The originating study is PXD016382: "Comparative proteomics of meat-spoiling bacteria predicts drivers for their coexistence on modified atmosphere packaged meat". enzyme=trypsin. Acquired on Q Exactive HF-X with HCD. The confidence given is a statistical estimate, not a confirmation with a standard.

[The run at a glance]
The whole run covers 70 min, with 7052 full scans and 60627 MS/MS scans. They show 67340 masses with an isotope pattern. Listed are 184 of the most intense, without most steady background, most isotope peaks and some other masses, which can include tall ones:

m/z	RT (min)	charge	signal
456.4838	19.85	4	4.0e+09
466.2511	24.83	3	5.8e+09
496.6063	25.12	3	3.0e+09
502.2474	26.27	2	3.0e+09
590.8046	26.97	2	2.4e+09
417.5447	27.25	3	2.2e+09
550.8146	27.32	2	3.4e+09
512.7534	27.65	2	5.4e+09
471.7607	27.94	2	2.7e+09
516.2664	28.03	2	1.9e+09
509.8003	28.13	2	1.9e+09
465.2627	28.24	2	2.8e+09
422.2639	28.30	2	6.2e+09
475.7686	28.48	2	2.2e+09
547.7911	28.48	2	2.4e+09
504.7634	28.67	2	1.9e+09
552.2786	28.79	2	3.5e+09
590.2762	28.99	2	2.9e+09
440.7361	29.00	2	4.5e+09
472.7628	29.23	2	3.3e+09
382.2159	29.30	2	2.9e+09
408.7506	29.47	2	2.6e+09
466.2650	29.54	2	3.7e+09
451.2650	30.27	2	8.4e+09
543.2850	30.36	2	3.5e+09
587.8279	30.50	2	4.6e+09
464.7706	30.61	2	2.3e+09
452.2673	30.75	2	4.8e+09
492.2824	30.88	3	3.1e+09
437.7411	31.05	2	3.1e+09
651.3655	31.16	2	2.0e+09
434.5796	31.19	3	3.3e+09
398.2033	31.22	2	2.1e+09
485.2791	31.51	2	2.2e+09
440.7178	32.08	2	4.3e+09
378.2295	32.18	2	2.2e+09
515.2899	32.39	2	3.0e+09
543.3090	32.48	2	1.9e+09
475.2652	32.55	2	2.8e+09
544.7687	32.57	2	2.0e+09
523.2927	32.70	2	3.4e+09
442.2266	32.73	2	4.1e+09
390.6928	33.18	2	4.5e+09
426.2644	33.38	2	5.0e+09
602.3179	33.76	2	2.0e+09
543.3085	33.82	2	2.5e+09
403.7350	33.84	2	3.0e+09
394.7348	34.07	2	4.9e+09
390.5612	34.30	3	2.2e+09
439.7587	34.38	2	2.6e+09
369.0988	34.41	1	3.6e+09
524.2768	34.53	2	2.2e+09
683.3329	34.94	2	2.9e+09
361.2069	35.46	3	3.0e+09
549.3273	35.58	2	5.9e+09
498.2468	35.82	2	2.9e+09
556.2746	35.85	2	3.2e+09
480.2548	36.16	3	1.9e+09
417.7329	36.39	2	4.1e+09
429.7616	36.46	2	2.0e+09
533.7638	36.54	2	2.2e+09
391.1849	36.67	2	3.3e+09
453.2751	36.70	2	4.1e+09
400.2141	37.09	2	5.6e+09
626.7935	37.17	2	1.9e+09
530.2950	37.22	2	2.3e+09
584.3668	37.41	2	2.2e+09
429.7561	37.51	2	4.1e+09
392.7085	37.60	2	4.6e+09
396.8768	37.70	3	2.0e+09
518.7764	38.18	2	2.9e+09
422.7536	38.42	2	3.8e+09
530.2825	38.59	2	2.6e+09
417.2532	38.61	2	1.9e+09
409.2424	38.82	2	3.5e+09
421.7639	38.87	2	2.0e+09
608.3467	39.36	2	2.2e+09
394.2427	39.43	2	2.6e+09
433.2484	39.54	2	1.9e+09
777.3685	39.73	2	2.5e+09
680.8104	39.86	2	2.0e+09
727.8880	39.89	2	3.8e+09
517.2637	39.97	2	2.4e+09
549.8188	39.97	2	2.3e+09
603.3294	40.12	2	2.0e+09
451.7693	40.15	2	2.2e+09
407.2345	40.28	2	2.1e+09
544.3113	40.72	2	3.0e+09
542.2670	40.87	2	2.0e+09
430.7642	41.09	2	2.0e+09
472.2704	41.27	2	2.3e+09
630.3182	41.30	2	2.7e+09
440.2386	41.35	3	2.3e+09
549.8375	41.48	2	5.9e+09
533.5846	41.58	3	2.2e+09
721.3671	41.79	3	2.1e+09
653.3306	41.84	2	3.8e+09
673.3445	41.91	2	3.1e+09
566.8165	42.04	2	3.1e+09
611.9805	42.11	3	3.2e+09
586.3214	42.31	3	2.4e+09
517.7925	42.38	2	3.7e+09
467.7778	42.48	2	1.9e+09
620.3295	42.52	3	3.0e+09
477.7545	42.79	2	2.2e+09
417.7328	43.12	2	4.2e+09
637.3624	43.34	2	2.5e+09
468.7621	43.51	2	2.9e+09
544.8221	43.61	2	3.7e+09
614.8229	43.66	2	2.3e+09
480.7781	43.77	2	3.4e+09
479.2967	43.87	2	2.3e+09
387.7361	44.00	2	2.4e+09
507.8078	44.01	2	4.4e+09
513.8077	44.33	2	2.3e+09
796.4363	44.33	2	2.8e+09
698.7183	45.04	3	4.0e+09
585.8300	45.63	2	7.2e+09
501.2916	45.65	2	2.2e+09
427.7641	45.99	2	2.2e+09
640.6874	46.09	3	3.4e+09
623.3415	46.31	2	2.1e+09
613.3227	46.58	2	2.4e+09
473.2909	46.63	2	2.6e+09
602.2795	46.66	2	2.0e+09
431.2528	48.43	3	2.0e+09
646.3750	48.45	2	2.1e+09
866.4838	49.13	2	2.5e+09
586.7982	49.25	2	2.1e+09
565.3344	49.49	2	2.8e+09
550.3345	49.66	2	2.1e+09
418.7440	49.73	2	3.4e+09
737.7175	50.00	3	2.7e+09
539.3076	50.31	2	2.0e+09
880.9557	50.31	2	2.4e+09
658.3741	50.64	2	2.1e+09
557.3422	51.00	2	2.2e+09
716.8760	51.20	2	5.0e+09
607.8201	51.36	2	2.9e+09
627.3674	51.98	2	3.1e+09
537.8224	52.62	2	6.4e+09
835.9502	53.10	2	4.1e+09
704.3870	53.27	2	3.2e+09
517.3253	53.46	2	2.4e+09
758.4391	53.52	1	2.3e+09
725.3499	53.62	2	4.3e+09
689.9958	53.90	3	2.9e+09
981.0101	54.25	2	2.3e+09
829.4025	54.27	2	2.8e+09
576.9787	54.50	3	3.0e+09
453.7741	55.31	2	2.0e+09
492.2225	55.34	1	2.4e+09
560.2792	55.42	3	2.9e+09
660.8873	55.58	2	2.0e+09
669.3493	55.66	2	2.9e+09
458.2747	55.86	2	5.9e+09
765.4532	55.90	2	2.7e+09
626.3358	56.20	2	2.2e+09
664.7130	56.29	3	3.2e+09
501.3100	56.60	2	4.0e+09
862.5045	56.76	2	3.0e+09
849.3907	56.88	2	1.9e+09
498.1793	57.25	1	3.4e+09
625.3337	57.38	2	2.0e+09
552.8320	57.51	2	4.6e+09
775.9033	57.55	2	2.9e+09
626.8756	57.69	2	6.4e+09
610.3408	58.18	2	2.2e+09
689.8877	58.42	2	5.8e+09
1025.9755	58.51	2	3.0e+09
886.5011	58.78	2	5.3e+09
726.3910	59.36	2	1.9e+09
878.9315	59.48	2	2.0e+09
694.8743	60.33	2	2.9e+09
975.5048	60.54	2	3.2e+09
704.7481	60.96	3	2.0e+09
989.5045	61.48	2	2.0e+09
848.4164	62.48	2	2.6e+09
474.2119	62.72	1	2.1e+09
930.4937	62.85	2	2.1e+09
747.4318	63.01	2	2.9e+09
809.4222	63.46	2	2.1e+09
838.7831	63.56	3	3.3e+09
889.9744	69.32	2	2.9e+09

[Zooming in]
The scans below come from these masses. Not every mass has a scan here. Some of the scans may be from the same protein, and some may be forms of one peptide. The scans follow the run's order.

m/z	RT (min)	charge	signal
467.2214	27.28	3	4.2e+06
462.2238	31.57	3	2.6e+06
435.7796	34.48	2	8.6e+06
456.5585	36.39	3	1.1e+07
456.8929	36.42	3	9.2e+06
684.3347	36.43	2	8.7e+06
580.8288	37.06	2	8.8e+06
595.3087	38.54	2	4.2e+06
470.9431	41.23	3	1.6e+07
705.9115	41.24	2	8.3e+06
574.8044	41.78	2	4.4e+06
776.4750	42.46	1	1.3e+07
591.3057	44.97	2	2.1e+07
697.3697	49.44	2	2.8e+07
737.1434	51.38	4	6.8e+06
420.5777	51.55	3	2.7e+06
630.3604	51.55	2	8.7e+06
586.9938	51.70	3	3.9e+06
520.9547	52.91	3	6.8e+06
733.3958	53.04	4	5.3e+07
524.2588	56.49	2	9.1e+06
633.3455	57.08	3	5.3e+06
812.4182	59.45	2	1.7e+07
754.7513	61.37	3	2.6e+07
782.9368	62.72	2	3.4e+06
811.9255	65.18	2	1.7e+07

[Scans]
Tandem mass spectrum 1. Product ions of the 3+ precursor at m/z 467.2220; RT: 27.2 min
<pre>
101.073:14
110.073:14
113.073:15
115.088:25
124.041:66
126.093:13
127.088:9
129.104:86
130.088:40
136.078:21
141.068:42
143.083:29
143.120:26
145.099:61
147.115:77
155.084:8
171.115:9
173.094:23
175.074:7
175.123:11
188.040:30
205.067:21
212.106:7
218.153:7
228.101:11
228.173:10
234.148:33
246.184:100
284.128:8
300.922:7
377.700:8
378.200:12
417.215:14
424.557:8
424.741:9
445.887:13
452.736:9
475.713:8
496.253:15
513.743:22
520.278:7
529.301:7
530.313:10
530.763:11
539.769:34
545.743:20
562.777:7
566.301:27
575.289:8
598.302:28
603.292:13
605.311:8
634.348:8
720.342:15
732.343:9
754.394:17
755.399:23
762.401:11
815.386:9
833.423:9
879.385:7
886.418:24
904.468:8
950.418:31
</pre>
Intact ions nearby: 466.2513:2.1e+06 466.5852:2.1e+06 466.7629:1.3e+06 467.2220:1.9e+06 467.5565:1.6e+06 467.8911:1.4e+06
Assignments: 147.115 is y1, 246.184 is y2, 529.301 is y5, 424.741 is y7++, 562.777 is y9++, 598.302 is y10++, 205.067 is b2, 129.104 is y1-H2O, 130.088 is y1-NH3, 228.173 is y2-H2O, 566.301 is y10-CH4SO++, 141.068 is b2-CH4SO, 212.106 is b3-CH4SO, 445.887 is parent-CH4SO+++, 284.128 is internal PAD, 136.078 is immonium Y
Best candidate: GM[Oxidation]AM[Oxidation]EYRPADVK
Confidence: 0.99
Protein: DUF1456 family protein (KIJ07_03415, A0ABS7V2Z9)

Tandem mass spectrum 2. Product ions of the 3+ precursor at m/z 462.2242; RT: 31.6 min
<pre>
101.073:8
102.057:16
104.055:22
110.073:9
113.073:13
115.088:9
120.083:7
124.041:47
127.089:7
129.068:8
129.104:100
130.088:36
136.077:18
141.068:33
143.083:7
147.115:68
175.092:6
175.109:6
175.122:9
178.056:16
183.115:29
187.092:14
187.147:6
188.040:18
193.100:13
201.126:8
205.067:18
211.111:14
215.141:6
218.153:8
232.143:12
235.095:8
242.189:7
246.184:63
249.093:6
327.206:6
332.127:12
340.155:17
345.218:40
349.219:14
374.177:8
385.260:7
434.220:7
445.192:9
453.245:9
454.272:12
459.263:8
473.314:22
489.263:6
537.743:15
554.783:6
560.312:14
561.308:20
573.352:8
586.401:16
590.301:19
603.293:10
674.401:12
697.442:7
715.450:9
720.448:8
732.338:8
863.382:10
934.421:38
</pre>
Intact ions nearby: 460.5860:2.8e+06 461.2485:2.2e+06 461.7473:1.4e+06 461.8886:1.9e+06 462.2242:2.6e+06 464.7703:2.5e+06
Assignments: 147.115 is y1, 246.184 is y2, 489.263 is y8++, 554.783 is y9++, 590.301 is y10++, 205.067 is b2, 129.104 is y1-H2O, 130.088 is y1-NH3, 141.068 is b2-CH4SO, 102.057 is immonium E, 104.055 is immonium M, 136.077 is immonium Y
Best candidate: GM[Oxidation]AMEYRPADVK as its M+1 isotope
Confidence: 0.85
Protein: DUF1456 family protein (KIJ07_03415, A0ABS7V2Z9)

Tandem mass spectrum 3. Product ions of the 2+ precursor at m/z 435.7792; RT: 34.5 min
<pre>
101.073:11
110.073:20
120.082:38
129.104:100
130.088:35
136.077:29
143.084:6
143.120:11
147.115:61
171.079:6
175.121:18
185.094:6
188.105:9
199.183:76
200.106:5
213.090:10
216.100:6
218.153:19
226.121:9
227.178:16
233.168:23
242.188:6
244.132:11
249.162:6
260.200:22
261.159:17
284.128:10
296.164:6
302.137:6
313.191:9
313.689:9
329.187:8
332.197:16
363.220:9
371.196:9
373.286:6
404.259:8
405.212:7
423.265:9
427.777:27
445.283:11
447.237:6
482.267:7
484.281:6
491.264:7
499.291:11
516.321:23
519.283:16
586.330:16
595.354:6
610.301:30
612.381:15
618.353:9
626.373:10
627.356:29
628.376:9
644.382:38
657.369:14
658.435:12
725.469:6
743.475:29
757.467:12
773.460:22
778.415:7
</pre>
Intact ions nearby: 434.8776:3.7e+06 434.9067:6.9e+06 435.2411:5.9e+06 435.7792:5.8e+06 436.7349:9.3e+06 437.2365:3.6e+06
Assignments: 147.115 is y1, 261.159 is y2, 332.197 is y3, 445.283 is y4, 516.321 is y5, 644.382 is y6, 757.467 is y7, 227.178 is b2, 129.104 is y1-H2O, 130.088 is y1-NH3, 244.132 is y2-NH3, 499.291 is y5-NH3, 627.356 is y6-NH3, 199.183 is a2, 313.191 is internal IQA, 101.073 is immonium Q
Best candidate: IIQALANK
Confidence: 0.99
Protein: Regulatory protein RecX (recX, A0ABS7V2L1)
Likely also present: KGDVVLLK, 2+, precursor 436.29. Ions: 260.200 is y2, 373.286 is y3, 612.381 is b6, 725.469 is b7, 743.475 is y7

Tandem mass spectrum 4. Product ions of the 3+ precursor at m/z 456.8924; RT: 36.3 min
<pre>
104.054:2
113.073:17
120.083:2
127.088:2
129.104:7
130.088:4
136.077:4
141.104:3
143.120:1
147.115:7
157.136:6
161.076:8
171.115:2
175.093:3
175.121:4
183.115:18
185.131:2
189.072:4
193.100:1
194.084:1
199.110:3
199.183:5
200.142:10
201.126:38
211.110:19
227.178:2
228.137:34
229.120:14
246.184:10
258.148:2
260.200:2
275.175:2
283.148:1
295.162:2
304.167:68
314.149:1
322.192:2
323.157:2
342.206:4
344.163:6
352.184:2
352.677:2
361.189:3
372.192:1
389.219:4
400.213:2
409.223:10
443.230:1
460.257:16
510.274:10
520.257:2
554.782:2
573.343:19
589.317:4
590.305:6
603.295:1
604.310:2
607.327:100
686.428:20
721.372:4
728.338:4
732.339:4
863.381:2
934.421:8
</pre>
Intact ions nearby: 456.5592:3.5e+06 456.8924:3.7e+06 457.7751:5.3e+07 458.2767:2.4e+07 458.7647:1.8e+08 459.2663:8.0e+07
Assignments: 147.115 is y1, 246.184 is y2, 554.782 is y9++, 590.305 is y10++, 189.072 is b2, 129.104 is y1-H2O, 130.088 is y1-NH3, 161.076 is a2, 104.054 is immonium M, 136.077 is immonium Y
Best candidate: GMAMEYRPADVK as its M+1 isotope
Confidence: 0.60
Protein: DUF1456 family protein (KIJ07_03415, A0ABS7V2Z9), if the peptide is right

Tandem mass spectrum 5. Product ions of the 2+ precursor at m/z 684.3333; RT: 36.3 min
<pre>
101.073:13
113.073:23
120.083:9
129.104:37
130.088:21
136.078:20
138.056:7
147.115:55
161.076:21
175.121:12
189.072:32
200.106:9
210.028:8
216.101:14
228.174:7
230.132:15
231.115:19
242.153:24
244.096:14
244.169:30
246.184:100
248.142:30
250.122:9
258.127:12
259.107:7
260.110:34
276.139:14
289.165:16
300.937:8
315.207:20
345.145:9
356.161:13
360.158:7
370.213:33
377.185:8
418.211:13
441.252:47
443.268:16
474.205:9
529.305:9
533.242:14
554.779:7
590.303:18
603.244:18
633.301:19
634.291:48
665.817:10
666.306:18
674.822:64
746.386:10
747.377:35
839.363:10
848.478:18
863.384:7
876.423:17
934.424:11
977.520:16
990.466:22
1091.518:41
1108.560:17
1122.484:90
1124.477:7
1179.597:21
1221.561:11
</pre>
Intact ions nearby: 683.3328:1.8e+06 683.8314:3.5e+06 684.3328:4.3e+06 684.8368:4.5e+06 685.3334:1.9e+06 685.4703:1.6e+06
Relative to scan 1, the neutral mass is about 31.99 Da lighter. Shared peaks include that scan's y1, y2 and y5.
Assignments: 147.115 is y1, 246.184 is y2, 529.305 is y5, 848.478 is y7, 977.520 is y8, 1108.560 is y9, 554.779 is y9++, 1179.597 is y10, 590.303 is y10++, 189.072 is b2, 260.110 is b3, 839.363 is b7, 1122.484 is b10, 1221.561 is b11, 129.104 is y1-H2O, 130.088 is y1-NH3, 228.174 is y2-H2O, 161.076 is a2, 136.078 is immonium Y
Best candidate: GMAMEYRPADVK
Confidence: 0.99
Protein: DUF1456 family protein (KIJ07_03415, A0ABS7V2Z9)
Likely also present: QFTNEITNENR, 2+, precursor 683.33. Ions: 175.121 is y1, 276.139 is b2, 289.165 is y2, 377.185 is b3, 418.211 is y3, 633.301 is y5, 746.386 is y6

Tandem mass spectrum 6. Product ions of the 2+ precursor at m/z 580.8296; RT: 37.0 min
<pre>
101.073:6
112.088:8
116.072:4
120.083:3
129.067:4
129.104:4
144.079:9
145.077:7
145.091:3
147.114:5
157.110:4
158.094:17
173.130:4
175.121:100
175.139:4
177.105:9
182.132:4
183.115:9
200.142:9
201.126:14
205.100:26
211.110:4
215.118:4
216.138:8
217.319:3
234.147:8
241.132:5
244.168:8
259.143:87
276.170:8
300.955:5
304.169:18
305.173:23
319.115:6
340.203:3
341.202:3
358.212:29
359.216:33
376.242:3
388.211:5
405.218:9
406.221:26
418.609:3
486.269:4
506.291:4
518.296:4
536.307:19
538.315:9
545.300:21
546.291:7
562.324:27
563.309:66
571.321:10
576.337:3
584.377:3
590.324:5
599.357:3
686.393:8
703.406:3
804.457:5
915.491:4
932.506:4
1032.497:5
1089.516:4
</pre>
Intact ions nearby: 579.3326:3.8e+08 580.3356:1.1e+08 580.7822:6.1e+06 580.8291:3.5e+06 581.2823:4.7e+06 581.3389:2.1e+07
Assignments: 147.114 is y1, 234.147 is y2, 590.324 is y5, 703.406 is y6, 804.457 is y7, 932.506 is y8, 129.104 is y1-H2O, 216.138 is y2-H2O, 915.491 is y8-NH3, 211.110 is b2-NH3, 101.073 is a1, 200.142 is a2, 571.321 is parent-H2O++
Best candidate: QVQTLNELSK as its M+1 isotope
Confidence: 0.90
Protein: RepB (C122C_0756, A0ABP2B947)

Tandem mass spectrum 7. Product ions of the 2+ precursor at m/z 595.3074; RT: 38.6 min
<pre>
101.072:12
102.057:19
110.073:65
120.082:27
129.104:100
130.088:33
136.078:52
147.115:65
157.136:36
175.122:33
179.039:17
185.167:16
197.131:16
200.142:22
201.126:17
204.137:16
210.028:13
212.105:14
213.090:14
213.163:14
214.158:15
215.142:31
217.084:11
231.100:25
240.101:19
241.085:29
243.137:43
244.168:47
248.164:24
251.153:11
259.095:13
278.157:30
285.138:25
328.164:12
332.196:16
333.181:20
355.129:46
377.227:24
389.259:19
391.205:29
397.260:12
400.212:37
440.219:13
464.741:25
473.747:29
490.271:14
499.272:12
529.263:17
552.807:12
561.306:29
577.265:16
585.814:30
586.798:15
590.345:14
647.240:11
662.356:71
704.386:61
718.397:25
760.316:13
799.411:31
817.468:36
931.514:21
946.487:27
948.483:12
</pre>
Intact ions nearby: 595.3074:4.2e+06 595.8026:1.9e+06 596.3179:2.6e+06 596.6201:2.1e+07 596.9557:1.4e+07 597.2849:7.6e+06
Assignments: 147.115 is y1, 278.157 is y2, 377.227 is y3, 590.345 is y5, 704.386 is y6, 817.468 is y7, 931.514 is y8, 259.095 is b2, 129.104 is y1-H2O, 130.088 is y1-NH3, 241.085 is b2-H2O, 355.129 is b3-H2O, 102.057 is a1, 231.100 is a2, 328.164 is internal NNV
Best candidate: EENINNVVMK
Confidence: 0.95
Protein: DUF1456 family protein (KIJ07_03415, A0ABS7V2Z9)
Likely also present: IEFHTGDTLR, 2+, precursor 594.81. Ions: 175.122 is y1, 243.137 is b2, 561.306 is y5, 662.356 is y6, 799.411 is y7, 946.487 is y8

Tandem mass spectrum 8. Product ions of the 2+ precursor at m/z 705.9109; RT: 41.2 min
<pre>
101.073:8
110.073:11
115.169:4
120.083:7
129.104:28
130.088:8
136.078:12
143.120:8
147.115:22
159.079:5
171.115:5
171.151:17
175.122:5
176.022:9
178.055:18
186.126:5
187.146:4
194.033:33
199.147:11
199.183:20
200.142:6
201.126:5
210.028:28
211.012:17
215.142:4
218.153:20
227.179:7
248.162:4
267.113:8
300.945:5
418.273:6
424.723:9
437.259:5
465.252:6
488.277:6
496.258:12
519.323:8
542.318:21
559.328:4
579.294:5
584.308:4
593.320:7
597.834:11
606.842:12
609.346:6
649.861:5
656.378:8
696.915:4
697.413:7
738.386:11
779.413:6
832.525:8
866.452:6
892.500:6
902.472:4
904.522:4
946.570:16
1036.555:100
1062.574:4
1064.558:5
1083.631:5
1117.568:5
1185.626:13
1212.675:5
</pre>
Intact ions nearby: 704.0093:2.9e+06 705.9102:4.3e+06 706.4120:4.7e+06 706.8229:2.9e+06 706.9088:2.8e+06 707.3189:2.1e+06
Assignments: 147.115 is y1, 218.153 is y2, 418.273 is y4, 519.323 is y5, 832.525 is y8, 946.570 is y9, 1083.631 is y10, 542.318 is y10++, 1212.675 is y11, 606.842 is y11++, 656.378 is y12++, 199.147 is b2, 465.252 is b4, 579.294 is b5, 779.413 is b7, 892.500 is b8, 129.104 is y1-H2O, 130.088 is y1-NH3, 200.142 is y2-H2O, 201.126 is y2-NH3, 597.834 is y11-H2O++, 488.277 is b9-H2O++, 1062.574 is b10-H2O, 171.151 is a2, 437.259 is a4, 110.073 is immonium H
Best candidate: VVEHNSLITSIAK
Confidence: 0.99
Protein: RepB (C122C_0756, A0ABP2B947)

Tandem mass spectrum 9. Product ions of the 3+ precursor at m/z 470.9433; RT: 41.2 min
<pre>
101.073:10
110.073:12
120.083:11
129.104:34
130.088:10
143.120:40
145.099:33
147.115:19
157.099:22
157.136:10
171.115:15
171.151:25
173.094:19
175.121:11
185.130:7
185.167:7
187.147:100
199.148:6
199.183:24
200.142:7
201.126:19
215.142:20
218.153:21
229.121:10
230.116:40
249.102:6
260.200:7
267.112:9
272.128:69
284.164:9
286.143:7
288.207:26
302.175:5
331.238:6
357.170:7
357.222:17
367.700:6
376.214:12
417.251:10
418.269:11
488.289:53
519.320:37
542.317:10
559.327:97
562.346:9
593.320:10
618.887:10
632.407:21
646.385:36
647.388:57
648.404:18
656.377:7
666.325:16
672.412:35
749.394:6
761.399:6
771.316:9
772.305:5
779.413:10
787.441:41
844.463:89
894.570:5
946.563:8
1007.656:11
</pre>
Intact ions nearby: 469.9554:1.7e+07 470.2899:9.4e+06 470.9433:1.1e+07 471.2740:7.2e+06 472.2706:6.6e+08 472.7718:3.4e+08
The same neutral mass as scan 8, in a different charge state and at about the same time. Recurring here: that scan's b7, y1, y2, y4, y5, y9, y10++ and y12++.
Assignments: 147.115 is y1, 218.153 is y2, 331.238 is y3, 418.269 is y4, 519.320 is y5, 632.407 is y6, 946.563 is y9, 542.317 is y10++, 656.377 is y12++, 199.148 is b2, 666.325 is b6, 779.413 is b7, 129.104 is y1-H2O, 130.088 is y1-NH3, 200.142 is y2-H2O, 201.126 is y2-NH3, 761.399 is b7-H2O, 171.151 is a2, 110.073 is immonium H
Best candidate: VVEHNSLITSIAK
Confidence: 0.99
Protein: RepB (C122C_0756, A0ABP2B947)

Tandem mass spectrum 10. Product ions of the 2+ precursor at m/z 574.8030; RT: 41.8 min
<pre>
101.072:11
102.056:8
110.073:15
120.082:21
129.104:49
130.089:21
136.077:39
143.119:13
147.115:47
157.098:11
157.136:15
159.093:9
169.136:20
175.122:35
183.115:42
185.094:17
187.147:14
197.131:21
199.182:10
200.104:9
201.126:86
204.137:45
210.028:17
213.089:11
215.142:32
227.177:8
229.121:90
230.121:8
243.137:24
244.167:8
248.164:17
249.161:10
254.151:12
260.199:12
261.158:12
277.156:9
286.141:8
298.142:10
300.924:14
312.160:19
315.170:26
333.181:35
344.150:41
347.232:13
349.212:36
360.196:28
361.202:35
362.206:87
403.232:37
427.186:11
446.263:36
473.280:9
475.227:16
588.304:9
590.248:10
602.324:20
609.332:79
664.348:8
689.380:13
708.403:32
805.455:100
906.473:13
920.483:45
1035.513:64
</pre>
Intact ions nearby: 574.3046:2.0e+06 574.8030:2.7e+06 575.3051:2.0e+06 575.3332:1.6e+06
Assignments: 147.115 is y1, 204.137 is y2, 333.181 is y3, 446.263 is y4, 609.332 is y5, 708.403 is y6, 805.455 is y7, 403.232 is y7++, 920.483 is y8, 1035.513 is y9, 229.121 is b2, 344.150 is b3, 129.104 is y1-H2O, 130.089 is y1-NH3, 315.170 is y3-H2O, 201.126 is a2, 169.136 is internal PV-CO, 185.094 is internal DP-CO, 197.131 is internal PV, 213.089 is internal DP, 215.142 is internal IE-CO, 243.137 is internal IE, 249.161 is internal YI-CO, 277.156 is internal YI, 312.160 is internal DPV, 360.196 is internal PVY, 427.186 is internal DDPV, 473.280 is internal PVYI, 475.227 is internal DPVY, 602.324 is internal PVYIE, 102.056 is immonium E, 136.077 is immonium Y
Best candidate: LDDPVYIEGK
Confidence: 0.99
Protein: a variant or close relative of RepB (C122C_0756, A0ABP2B947)

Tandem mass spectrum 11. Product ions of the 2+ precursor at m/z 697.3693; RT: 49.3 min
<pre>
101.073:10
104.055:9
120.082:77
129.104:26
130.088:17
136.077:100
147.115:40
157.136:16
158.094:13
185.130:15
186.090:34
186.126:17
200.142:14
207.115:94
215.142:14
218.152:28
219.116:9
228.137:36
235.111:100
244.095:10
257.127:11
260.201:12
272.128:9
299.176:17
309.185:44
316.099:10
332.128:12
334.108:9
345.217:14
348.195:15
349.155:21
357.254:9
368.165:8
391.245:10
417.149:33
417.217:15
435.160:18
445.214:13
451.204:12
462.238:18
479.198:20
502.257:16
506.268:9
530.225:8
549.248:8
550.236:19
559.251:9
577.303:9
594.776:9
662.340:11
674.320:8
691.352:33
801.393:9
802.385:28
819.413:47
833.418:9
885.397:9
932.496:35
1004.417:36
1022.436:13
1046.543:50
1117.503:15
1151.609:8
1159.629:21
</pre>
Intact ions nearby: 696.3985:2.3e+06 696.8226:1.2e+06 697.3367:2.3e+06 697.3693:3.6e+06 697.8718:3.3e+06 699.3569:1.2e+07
Assignments: 147.115 is y1, 260.201 is y2, 391.245 is y3, 506.268 is y4, 577.303 is y5, 691.352 is y6, 819.413 is y7, 932.496 is y8, 1046.543 is y9, 1159.629 is y10, 235.111 is b2, 348.195 is b3, 462.238 is b4, 129.104 is y1-H2O, 130.088 is y1-NH3, 674.320 is y6-NH3, 802.385 is y7-NH3, 445.214 is b4-NH3, 1117.503 is b10-NH3, 207.115 is a2, 157.136 is internal AL-CO, 158.094 is internal NA-CO, 185.130 is internal AL, 186.090 is internal NA, 200.142 is internal LN-CO, 228.137 is internal LN, 299.176 is internal ALN, 101.073 is immonium Q, 104.055 is immonium M, 136.077 is immonium Y
Best candidate: YALNIQNADMIK
Confidence: 0.99
Protein: DUF1456 family protein (KIJ07_03415, A0ABS7V2Z9)

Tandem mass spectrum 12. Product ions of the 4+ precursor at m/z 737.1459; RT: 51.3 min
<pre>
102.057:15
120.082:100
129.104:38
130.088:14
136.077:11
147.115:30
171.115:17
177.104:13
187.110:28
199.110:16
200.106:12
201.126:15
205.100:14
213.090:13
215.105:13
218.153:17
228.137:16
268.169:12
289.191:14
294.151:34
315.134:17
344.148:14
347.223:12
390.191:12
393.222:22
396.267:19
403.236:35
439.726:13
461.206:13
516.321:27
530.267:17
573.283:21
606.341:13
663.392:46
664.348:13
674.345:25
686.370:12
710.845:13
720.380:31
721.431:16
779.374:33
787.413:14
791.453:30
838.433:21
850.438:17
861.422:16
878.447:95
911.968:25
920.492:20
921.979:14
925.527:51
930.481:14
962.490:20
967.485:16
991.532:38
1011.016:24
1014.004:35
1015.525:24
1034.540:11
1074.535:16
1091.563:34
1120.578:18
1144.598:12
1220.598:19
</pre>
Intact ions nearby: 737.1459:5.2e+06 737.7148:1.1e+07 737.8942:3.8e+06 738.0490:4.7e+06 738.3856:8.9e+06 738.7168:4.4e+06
Assignments: 147.115 is y1, 294.151 is y2, 393.222 is y3, 606.341 is y5, 720.380 is y6, 838.433 is y14++, 911.968 is y15++, 962.490 is y16++, 1011.016 is y17++, 674.345 is y17+++, 1144.598 is y20++, 205.100 is b2, 530.267 is b5, 925.527 is b9, 129.104 is y1-H2O, 130.088 is y1-NH3, 930.481 is y8-NH3, 177.104 is a2, 268.169 is internal PVA, 396.267 is internal KPVA, 461.206 is internal PTFD, 102.057 is immonium E, 120.082 is immonium F
Best candidate: FGPDLKPVAPTFDINKEENINNVVM[Oxidation]K
Confidence: 0.90
Protein: DUF1456 family protein (KIJ07_03415, A0ABS7V2Z9)
Likely also present: LGEHNIDVLEGNEQFINAAK, 3+, precursor 737.71. Ions: 171.115 is b2, 218.153 is y2, 289.191 is y3, 403.236 is y4, 516.321 is y5, 663.392 is y6, 664.348 is b6, 779.374 is b7, 791.453 is y7, 878.447 is b8, 920.492 is y8, 991.532 is b9, 1034.540 is y9, 1091.563 is y10, 1120.578 is b10

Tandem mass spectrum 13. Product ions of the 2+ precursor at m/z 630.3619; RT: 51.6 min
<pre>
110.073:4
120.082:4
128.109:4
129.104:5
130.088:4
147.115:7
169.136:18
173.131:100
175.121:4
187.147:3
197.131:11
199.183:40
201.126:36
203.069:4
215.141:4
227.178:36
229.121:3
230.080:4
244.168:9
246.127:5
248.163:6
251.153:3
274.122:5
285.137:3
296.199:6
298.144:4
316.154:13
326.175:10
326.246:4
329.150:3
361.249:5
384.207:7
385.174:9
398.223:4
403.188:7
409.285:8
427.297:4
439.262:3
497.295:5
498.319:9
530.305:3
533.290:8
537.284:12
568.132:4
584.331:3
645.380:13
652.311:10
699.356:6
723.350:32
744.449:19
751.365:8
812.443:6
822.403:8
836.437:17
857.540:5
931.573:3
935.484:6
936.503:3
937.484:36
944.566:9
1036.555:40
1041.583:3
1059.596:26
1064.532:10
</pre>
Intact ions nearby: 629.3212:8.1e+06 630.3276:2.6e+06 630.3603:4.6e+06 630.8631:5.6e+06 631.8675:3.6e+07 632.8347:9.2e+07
Assignments: 147.115 is y1, 248.163 is y2, 361.249 is y3, 645.380 is y5, 744.449 is y6, 857.540 is y7, 944.566 is y8, 1059.596 is y9, 530.305 is y9++, 201.126 is b2, 316.154 is b3, 403.188 is b4, 129.104 is y1-H2O, 130.088 is y1-NH3, 1041.583 is y9-H2O, 298.144 is b3-H2O, 385.174 is b4-H2O, 173.131 is a2, 384.207 is internal VFH, 398.223 is internal FHI, 497.295 is internal IVFH, 110.073 is immonium H, 120.082 is immonium F
Best candidate: SIDSIVFHITK
Confidence: 0.99
Protein: a variant or close relative of RepB (C122C_0756, A0ABP2B947)

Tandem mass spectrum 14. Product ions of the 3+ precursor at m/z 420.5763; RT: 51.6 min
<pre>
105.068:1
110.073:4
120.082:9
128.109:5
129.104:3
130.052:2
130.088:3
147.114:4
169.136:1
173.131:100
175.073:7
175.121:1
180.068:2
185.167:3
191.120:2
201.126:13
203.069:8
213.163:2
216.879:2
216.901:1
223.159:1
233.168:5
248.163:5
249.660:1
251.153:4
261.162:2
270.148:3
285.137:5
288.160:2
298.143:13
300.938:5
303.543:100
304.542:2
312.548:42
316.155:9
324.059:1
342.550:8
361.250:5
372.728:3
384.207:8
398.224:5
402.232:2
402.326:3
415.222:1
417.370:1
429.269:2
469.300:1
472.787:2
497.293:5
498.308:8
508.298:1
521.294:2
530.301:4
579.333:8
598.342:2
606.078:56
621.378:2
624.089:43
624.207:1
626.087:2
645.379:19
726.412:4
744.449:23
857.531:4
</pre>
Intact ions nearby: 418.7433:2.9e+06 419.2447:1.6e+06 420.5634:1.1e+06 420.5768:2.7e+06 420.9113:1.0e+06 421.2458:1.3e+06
The same neutral mass as scan 13, at another charge and at about the same time. Recurring here: that scan's b3, y1, y2, y3, y5, y6, y7 and y9++.
Assignments: 147.114 is y1, 248.163 is y2, 361.250 is y3, 498.308 is y4, 249.660 is y4++, 645.379 is y5, 744.449 is y6, 372.728 is y6++, 857.531 is y7, 429.269 is y7++, 472.787 is y8++, 530.301 is y9++, 201.126 is b2, 316.155 is b3, 129.104 is y1-H2O, 130.088 is y1-NH3, 521.294 is y9-H2O++, 298.143 is b3-H2O, 173.131 is a2, 288.160 is a3, 384.207 is internal VFH, 398.224 is internal FHI, 415.222 is internal DSIV, 497.293 is internal IVFH, 110.073 is immonium H, 120.082 is immonium F
Best candidate: SIDSIVFHITK
Confidence: 0.99
Protein: a variant or close relative of RepB (C122C_0756, A0ABP2B947)

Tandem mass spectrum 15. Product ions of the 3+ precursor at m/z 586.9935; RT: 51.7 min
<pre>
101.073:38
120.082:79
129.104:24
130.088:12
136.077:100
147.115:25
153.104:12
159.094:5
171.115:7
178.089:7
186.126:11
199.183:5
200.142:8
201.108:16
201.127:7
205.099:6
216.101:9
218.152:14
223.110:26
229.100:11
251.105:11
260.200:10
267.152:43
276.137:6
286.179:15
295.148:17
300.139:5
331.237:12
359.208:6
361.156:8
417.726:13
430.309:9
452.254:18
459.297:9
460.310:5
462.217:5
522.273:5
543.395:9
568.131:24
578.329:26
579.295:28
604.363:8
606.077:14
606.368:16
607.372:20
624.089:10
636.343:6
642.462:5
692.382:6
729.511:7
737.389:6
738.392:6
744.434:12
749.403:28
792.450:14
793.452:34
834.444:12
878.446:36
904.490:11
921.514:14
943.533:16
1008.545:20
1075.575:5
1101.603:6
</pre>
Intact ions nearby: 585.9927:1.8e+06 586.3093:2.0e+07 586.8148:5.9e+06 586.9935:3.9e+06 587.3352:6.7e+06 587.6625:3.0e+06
Relative to scan 12, this peptide measures about 1186.60 Da lighter. The peaks in common include that scan's b2 and y1. Moved by the same mass, divided by the ion's charge: that scan's y17++ to 417.726 (y7++ here).
Assignments: 147.115 is y1, 636.343 is y5, 737.389 is y6, 834.444 is y7, 417.726 is y7++, 1101.603 is y10, 205.099 is b2, 129.104 is y1-H2O, 130.088 is y1-NH3, 738.392 is b7-NH3, 120.082 is immonium F
Best candidate: FGPDLKPVAPTFDINK
Confidence: 0.90
Protein: DUF1456 family protein (KIJ07_03415, A0ABS7V2Z9)
Likely also present: YSQWFQLAK, 2+, precursor 585.81. Ions: 218.152 is y2, 251.105 is b2, 331.237 is y3, 459.297 is y4, 606.368 is y5, 792.450 is y6

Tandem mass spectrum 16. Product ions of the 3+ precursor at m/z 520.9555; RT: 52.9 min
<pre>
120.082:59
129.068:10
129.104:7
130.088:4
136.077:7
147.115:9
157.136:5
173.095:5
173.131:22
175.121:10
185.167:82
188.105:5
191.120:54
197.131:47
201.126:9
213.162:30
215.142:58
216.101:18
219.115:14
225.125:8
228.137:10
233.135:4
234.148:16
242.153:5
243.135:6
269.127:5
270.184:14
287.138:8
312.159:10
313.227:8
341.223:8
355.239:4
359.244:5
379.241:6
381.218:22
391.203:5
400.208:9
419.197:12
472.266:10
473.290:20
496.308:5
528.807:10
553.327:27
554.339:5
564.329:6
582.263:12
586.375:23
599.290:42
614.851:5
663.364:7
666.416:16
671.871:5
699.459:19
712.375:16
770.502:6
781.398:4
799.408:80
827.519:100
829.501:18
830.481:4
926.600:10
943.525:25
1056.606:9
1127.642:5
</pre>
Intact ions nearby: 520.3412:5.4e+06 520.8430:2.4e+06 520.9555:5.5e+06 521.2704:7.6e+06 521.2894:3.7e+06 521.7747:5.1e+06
Assignments: 175.121 is y1, 359.244 is y3, 496.308 is y4, 553.327 is y5, 666.416 is y6, 943.525 is y8, 472.266 is y8++, 1056.606 is y9, 528.807 is y9++, 1127.642 is y10, 564.329 is y10++, 614.851 is y11++, 671.871 is y12++, 219.115 is b2, 663.364 is y12-NH3++, 191.120 is a2, 269.127 is internal NTA-H2O, 287.138 is internal NTA, 391.203 is internal INY, 120.082 is immonium F, 136.077 is immonium Y
Best candidate: AFNTAINYLGHALR
Confidence: 0.99
Protein: Regulatory protein RecX (recX, A0ABS7V2L1)
Likely also present: IVGALLANIR, 2+, precursor 520.34. Ions: 213.162 is b2, 270.184 is b3, 341.223 is b4, 473.290 is y4, 586.375 is y5, 699.459 is y6, 770.502 is y7, 827.519 is y8

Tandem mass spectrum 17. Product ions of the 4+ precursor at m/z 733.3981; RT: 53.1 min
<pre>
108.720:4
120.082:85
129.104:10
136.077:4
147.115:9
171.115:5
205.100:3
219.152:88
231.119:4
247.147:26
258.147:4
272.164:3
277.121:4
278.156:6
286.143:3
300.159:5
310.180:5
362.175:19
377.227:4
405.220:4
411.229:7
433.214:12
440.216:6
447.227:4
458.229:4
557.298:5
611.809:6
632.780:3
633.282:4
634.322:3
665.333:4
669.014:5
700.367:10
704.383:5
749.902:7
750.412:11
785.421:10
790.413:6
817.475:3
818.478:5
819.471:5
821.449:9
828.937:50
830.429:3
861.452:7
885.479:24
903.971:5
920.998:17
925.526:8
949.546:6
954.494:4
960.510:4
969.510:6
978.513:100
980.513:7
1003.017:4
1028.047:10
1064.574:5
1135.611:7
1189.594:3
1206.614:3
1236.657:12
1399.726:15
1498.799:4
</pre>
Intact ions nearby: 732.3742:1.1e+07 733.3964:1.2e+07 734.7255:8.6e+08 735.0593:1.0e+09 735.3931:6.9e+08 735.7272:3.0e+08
Assignments: 147.115 is y1, 278.156 is y2, 377.227 is y3, 704.383 is y6, 817.475 is y7, 1189.594 is y10, 830.429 is y14++, 903.971 is y15++, 954.494 is y16++, 1003.017 is y17++, 669.014 is y17+++, 205.100 is b2, 925.526 is b9, 1498.799 is b14, 749.902 is b14++, 129.104 is y1-H2O, 120.082 is immonium F, 818.478 is y7 isotope
Best candidate: FGPDLKPVAPTFDINKEENINNVVMK as its M+1 isotope
Confidence: 0.90
Protein: DUF1456 family protein (KIJ07_03415, A0ABS7V2Z9)

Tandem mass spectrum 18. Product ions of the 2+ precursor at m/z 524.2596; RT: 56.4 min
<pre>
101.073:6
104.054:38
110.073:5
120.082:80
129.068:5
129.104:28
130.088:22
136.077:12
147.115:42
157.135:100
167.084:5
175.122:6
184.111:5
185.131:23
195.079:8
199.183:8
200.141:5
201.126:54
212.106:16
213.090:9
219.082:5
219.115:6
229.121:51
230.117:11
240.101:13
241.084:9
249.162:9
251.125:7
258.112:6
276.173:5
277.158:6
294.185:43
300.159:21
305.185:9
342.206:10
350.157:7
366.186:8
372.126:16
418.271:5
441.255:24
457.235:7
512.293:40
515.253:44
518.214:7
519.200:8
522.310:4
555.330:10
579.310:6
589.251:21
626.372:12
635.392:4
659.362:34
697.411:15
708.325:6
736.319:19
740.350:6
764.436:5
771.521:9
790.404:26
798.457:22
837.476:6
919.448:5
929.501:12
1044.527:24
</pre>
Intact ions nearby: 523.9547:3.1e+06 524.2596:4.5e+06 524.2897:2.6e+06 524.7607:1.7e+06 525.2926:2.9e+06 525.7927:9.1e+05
Assignments: 147.115 is y1, 294.185 is y2, 441.255 is y3, 512.293 is y4, 659.362 is y5, 790.404 is y6, 919.448 is y7, 258.112 is b2, 129.104 is y1-H2O, 130.088 is y1-NH3, 276.173 is y2-H2O, 277.158 is y2-NH3, 240.101 is b2-H2O, 241.084 is b2-NH3, 372.126 is b3-NH3, 518.214 is b4-H2O, 519.200 is b4-NH3, 589.251 is b5-H2O, 736.319 is b6-H2O, 101.073 is a1, 230.117 is a2, 515.253 is parent-H2O++, 219.115 is internal FA, 350.157 is internal MFA, 366.186 is internal FAF, 104.054 is immonium M, 120.082 is immonium F
Best candidate: QEMFAFFK
Confidence: 0.99
Protein: a variant or close relative of RepB (C122C_0756, A0ABP2B947)
Likely also present: AIDLLDMTAAHLSAK, 3+, precursor 523.96. Ions: 185.131 is b2, 300.159 is b3, 305.185 is y3, 418.271 is y4, 555.330 is y5, 626.372 is y6, 697.411 is y7, 798.457 is y8, 929.501 is y9, 1044.527 is y10

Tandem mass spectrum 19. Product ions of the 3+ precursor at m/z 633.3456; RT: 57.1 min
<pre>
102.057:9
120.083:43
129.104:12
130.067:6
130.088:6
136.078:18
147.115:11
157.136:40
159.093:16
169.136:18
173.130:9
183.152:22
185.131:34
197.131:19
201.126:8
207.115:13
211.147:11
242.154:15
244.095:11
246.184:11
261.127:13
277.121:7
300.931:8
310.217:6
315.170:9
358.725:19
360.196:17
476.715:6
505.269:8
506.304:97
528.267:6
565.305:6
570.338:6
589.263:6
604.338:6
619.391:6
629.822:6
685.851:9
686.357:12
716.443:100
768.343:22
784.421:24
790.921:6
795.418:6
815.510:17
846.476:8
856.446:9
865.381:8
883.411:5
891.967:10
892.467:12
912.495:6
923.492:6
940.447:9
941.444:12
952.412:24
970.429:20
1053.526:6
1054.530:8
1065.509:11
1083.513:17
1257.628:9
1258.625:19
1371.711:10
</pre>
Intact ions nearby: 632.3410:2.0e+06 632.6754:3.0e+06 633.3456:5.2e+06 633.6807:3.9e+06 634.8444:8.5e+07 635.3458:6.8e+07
Assignments: 147.115 is y1, 246.184 is y2, 506.304 is y4, 619.391 is y5, 716.443 is y6, 358.725 is y6++, 815.510 is y7, 315.170 is b3, 970.429 is b8, 1083.513 is b9, 129.104 is y1-H2O, 130.088 is y1-NH3, 865.381 is b7-H2O, 952.412 is b8-H2O, 476.715 is b8-H2O++, 1065.509 is b9-H2O, 102.057 is a1, 169.136 is internal VP-CO, 173.130 is internal SI-CO, 183.152 is internal PI-CO, 197.131 is internal VP, 201.126 is internal SI, 211.147 is internal PI, 261.127 is internal PY, 277.121 is internal EF, 310.217 is internal IVP, 360.196 is internal PYV, 570.338 is internal PIPYV, 120.083 is immonium F, 136.078 is immonium Y
Best candidate: EKGYEFESIVPIPYVK
Confidence: 0.99
Protein: RepB (C122C_0756, A0ABP2B947)

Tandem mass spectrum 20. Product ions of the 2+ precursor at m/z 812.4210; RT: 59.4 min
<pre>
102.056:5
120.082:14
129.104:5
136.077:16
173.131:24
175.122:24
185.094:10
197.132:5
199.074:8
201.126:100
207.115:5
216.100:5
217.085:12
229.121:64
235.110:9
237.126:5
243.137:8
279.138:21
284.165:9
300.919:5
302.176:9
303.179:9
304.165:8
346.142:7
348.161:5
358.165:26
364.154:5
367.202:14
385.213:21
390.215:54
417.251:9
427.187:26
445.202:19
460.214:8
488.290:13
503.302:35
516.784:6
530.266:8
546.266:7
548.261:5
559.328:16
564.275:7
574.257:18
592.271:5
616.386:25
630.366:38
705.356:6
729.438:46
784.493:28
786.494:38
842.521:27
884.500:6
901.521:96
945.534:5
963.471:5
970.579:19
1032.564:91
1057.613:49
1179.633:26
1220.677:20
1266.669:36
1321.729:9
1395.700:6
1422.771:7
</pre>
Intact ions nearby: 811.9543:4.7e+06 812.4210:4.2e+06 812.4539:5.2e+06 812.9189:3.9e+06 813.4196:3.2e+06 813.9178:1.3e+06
Assignments: 175.122 is y1, 303.179 is y2, 390.215 is y3, 503.302 is y4, 616.386 is y5, 786.494 is y7, 901.521 is y8, 1032.564 is y9, 516.784 is y9++, 1179.633 is y10, 1266.669 is y11, 1395.700 is y12, 229.121 is b2, 358.165 is b3, 445.202 is b4, 592.271 is b5, 884.500 is y8-NH3, 427.187 is b4-H2O, 574.257 is b5-H2O, 201.126 is a2, 564.275 is a5, 199.074 is internal ES-H2O, 207.115 is internal SF-CO, 216.100 is internal SQ, 217.085 is internal ES, 235.110 is internal SF, 243.137 is internal LE, 346.142 is internal ESF-H2O, 364.154 is internal ESF, 102.056 is immonium E, 120.082 is immonium F
Best candidate: DLESFMN[Deamidated]GLIISQR
Confidence: 0.99
Protein: DUF1456 family protein (KIJ07_03415, A0ABS7V2Z9)

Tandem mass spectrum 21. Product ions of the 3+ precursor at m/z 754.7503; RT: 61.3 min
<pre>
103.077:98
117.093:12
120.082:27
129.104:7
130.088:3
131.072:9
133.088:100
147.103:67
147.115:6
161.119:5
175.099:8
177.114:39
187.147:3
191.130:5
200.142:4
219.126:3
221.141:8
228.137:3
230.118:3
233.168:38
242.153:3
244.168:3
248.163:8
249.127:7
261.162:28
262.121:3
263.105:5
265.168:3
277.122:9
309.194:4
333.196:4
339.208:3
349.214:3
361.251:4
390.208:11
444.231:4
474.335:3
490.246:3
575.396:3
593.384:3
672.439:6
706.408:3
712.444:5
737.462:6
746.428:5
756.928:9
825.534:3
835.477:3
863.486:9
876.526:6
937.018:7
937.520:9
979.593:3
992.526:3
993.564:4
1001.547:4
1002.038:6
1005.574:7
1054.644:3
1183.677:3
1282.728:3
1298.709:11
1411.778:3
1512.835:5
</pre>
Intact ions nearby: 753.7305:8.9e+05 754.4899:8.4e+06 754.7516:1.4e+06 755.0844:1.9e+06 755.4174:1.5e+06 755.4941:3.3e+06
Assignments: 147.115 is y1, 248.163 is y2, 361.251 is y3, 474.335 is y4, 712.444 is y6, 825.534 is y7, 1054.644 is y9, 1183.677 is y10, 1298.709 is y11, 1411.778 is y12, 706.408 is y12++, 1512.835 is y13, 756.928 is y13++, 863.486 is y16++, 937.018 is y17++, 1001.547 is y18++, 261.162 is b2, 390.208 is b3, 129.104 is y1-H2O, 130.088 is y1-NH3, 992.526 is y18-H2O++, 233.168 is a2, 262.121 is internal FGG, 120.082 is immonium F, 937.520 is y17++ isotope
Best candidate: IFEFGGVTIDETQLHTLLTK
Confidence: 0.99
Protein: DUF1456 family protein (KIJ07_03415, A0ABS7V2Z9)
Likely also present: FDLQEGFPLLTTK, 2+, precursor 754.91. Ions: 263.105 is b2, 349.214 is y3, 672.439 is y6, 876.526 is y8, 1005.574 is y9

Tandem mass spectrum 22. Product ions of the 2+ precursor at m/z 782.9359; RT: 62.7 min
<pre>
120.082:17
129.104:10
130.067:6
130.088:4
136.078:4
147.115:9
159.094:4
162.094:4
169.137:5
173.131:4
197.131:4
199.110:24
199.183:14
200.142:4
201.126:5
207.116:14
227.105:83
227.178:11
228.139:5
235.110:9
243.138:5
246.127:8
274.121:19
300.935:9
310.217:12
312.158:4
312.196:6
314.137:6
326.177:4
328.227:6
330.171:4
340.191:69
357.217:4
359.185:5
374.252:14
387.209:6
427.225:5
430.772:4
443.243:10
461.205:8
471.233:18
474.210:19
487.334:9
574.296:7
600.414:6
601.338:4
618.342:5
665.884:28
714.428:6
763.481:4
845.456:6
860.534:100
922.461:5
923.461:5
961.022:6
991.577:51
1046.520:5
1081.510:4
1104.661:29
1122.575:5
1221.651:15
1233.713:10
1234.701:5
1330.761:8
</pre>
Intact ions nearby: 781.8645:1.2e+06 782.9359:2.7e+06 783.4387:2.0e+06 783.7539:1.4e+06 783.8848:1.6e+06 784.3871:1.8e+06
Assignments: 147.115 is y1, 487.334 is y4, 600.414 is y5, 763.481 is y6, 860.534 is y7, 430.772 is y7++, 991.577 is y8, 1104.661 is y9, 1233.713 is y10, 1330.761 is y11, 665.884 is y11++, 235.110 is b2, 461.205 is b4, 574.296 is b5, 129.104 is y1-H2O, 130.088 is y1-NH3, 357.217 is y3-NH3, 207.116 is a2, 314.137 is internal SPE, 340.191 is internal PEI, 427.225 is internal SPEI, 471.233 is internal PEIM, 601.338 is internal PYLIN, 714.428 is internal PYLINL, 120.082 is immonium F, 136.078 is immonium Y
Best candidate: FSPEIMPYLINLK
Confidence: 0.99
Protein: RepB (C122C_0756, A0ABP2B947)

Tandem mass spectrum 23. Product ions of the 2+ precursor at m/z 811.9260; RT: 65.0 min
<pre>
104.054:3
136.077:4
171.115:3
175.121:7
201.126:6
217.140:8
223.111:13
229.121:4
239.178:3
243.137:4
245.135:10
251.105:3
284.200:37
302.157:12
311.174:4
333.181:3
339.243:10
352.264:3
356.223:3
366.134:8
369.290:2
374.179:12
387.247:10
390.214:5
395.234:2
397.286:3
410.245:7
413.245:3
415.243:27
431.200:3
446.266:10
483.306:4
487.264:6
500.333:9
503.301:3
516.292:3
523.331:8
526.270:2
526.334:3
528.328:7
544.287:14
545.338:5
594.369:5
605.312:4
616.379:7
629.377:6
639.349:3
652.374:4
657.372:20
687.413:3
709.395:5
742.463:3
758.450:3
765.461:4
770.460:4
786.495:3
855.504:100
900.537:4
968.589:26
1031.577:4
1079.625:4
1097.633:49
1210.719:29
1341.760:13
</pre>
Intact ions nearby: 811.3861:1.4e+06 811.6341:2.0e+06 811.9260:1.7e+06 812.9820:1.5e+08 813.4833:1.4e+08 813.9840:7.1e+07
Relative to scan 20, the neutral mass is about 0.99 Da lighter. Shared peaks include scan 20's b2, y1, y3, y4, y5 and y7. Shifted by that mass, divided by the ion's charge: scan 20's y8 to 900.537, y9 to 1031.577, y9++ to 516.292.
Assignments: 175.121 is y1, 390.214 is y3, 503.301 is y4, 616.379 is y5, 786.495 is y7, 900.537 is y8, 1031.577 is y9, 516.292 is y9++, 229.121 is b2, 201.126 is a2, 104.054 is immonium M
Best candidate: DLESFMNGLIISQR
Confidence: 0.90
Protein: DUF1456 family protein (KIJ07_03415, A0ABS7V2Z9)

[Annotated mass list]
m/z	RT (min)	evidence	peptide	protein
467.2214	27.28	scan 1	GM[Oxidation]AM[Oxidation]EYRPADVK	DUF1456 family protein (A0ABS7V2Z9)
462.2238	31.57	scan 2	GM[Oxidation]AMEYRPADVK as its M+1 isotope	DUF1456 family protein (A0ABS7V2Z9)
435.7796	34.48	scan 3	IIQALANK	recX
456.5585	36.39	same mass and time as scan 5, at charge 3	GMAMEYRPADVK	DUF1456 family protein (A0ABS7V2Z9)
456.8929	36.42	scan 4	GMAMEYRPADVK as its M+1 isotope (uncertain)	DUF1456 family protein (A0ABS7V2Z9), if the peptide is right
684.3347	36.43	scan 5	GMAMEYRPADVK	DUF1456 family protein (A0ABS7V2Z9)
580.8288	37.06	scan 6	QVQTLNELSK as its M+1 isotope	RepB (A0ABP2B947)
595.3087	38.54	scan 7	EENINNVVMK	DUF1456 family protein (A0ABS7V2Z9)
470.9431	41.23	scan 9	VVEHNSLITSIAK	RepB (A0ABP2B947)
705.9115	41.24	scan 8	VVEHNSLITSIAK	RepB (A0ABP2B947)
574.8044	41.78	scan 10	LDDPVYIEGK	a variant or close relative of RepB (A0ABP2B947)
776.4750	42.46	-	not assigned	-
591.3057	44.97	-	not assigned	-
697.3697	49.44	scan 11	YALNIQNADMIK	DUF1456 family protein (A0ABS7V2Z9)
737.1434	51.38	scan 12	FGPDLKPVAPTFDINKEENINNVVM[Oxidation]K	DUF1456 family protein (A0ABS7V2Z9)
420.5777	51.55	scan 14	SIDSIVFHITK	a variant or close relative of RepB (A0ABP2B947)
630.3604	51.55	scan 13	SIDSIVFHITK	a variant or close relative of RepB (A0ABP2B947)
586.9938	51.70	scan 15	FGPDLKPVAPTFDINK	DUF1456 family protein (A0ABS7V2Z9)
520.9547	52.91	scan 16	AFNTAINYLGHALR	recX
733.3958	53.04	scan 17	FGPDLKPVAPTFDINKEENINNVVMK as its M+1 isotope	DUF1456 family protein (A0ABS7V2Z9)
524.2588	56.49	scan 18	QEMFAFFK	a variant or close relative of RepB (A0ABP2B947)
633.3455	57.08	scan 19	EKGYEFESIVPIPYVK	RepB (A0ABP2B947)
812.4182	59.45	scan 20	DLESFMN[Deamidated]GLIISQR	DUF1456 family protein (A0ABS7V2Z9)
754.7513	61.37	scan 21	IFEFGGVTIDETQLHTLLTK	DUF1456 family protein (A0ABS7V2Z9)
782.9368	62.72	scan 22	FSPEIMPYLINLK	RepB (A0ABP2B947)
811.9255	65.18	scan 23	DLESFMNGLIISQR	DUF1456 family protein (A0ABS7V2Z9)

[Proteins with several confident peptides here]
- Scans 1, 2, 5, 7, 11, 12, 15, 17, 20, 21 and 23: 7 peptides of DUF1456 family protein (KIJ07_03415, A0ABS7V2Z9). These scans cover residues 12-43, 58-71, 75-100 and 155-166 of its 171 residues. Scan 4 may belong here too.
- Scans 3 and 16: 2 peptides of Regulatory protein RecX (recX, A0ABS7V2L1). These scans cover residues 61-74 and 183-190 of its 265 residues.
- Scans 6, 8, 9, 10, 13, 14, 18, 19 and 22: 7 peptides of RepB (C122C_0756, A0ABP2B947) or of its close relatives.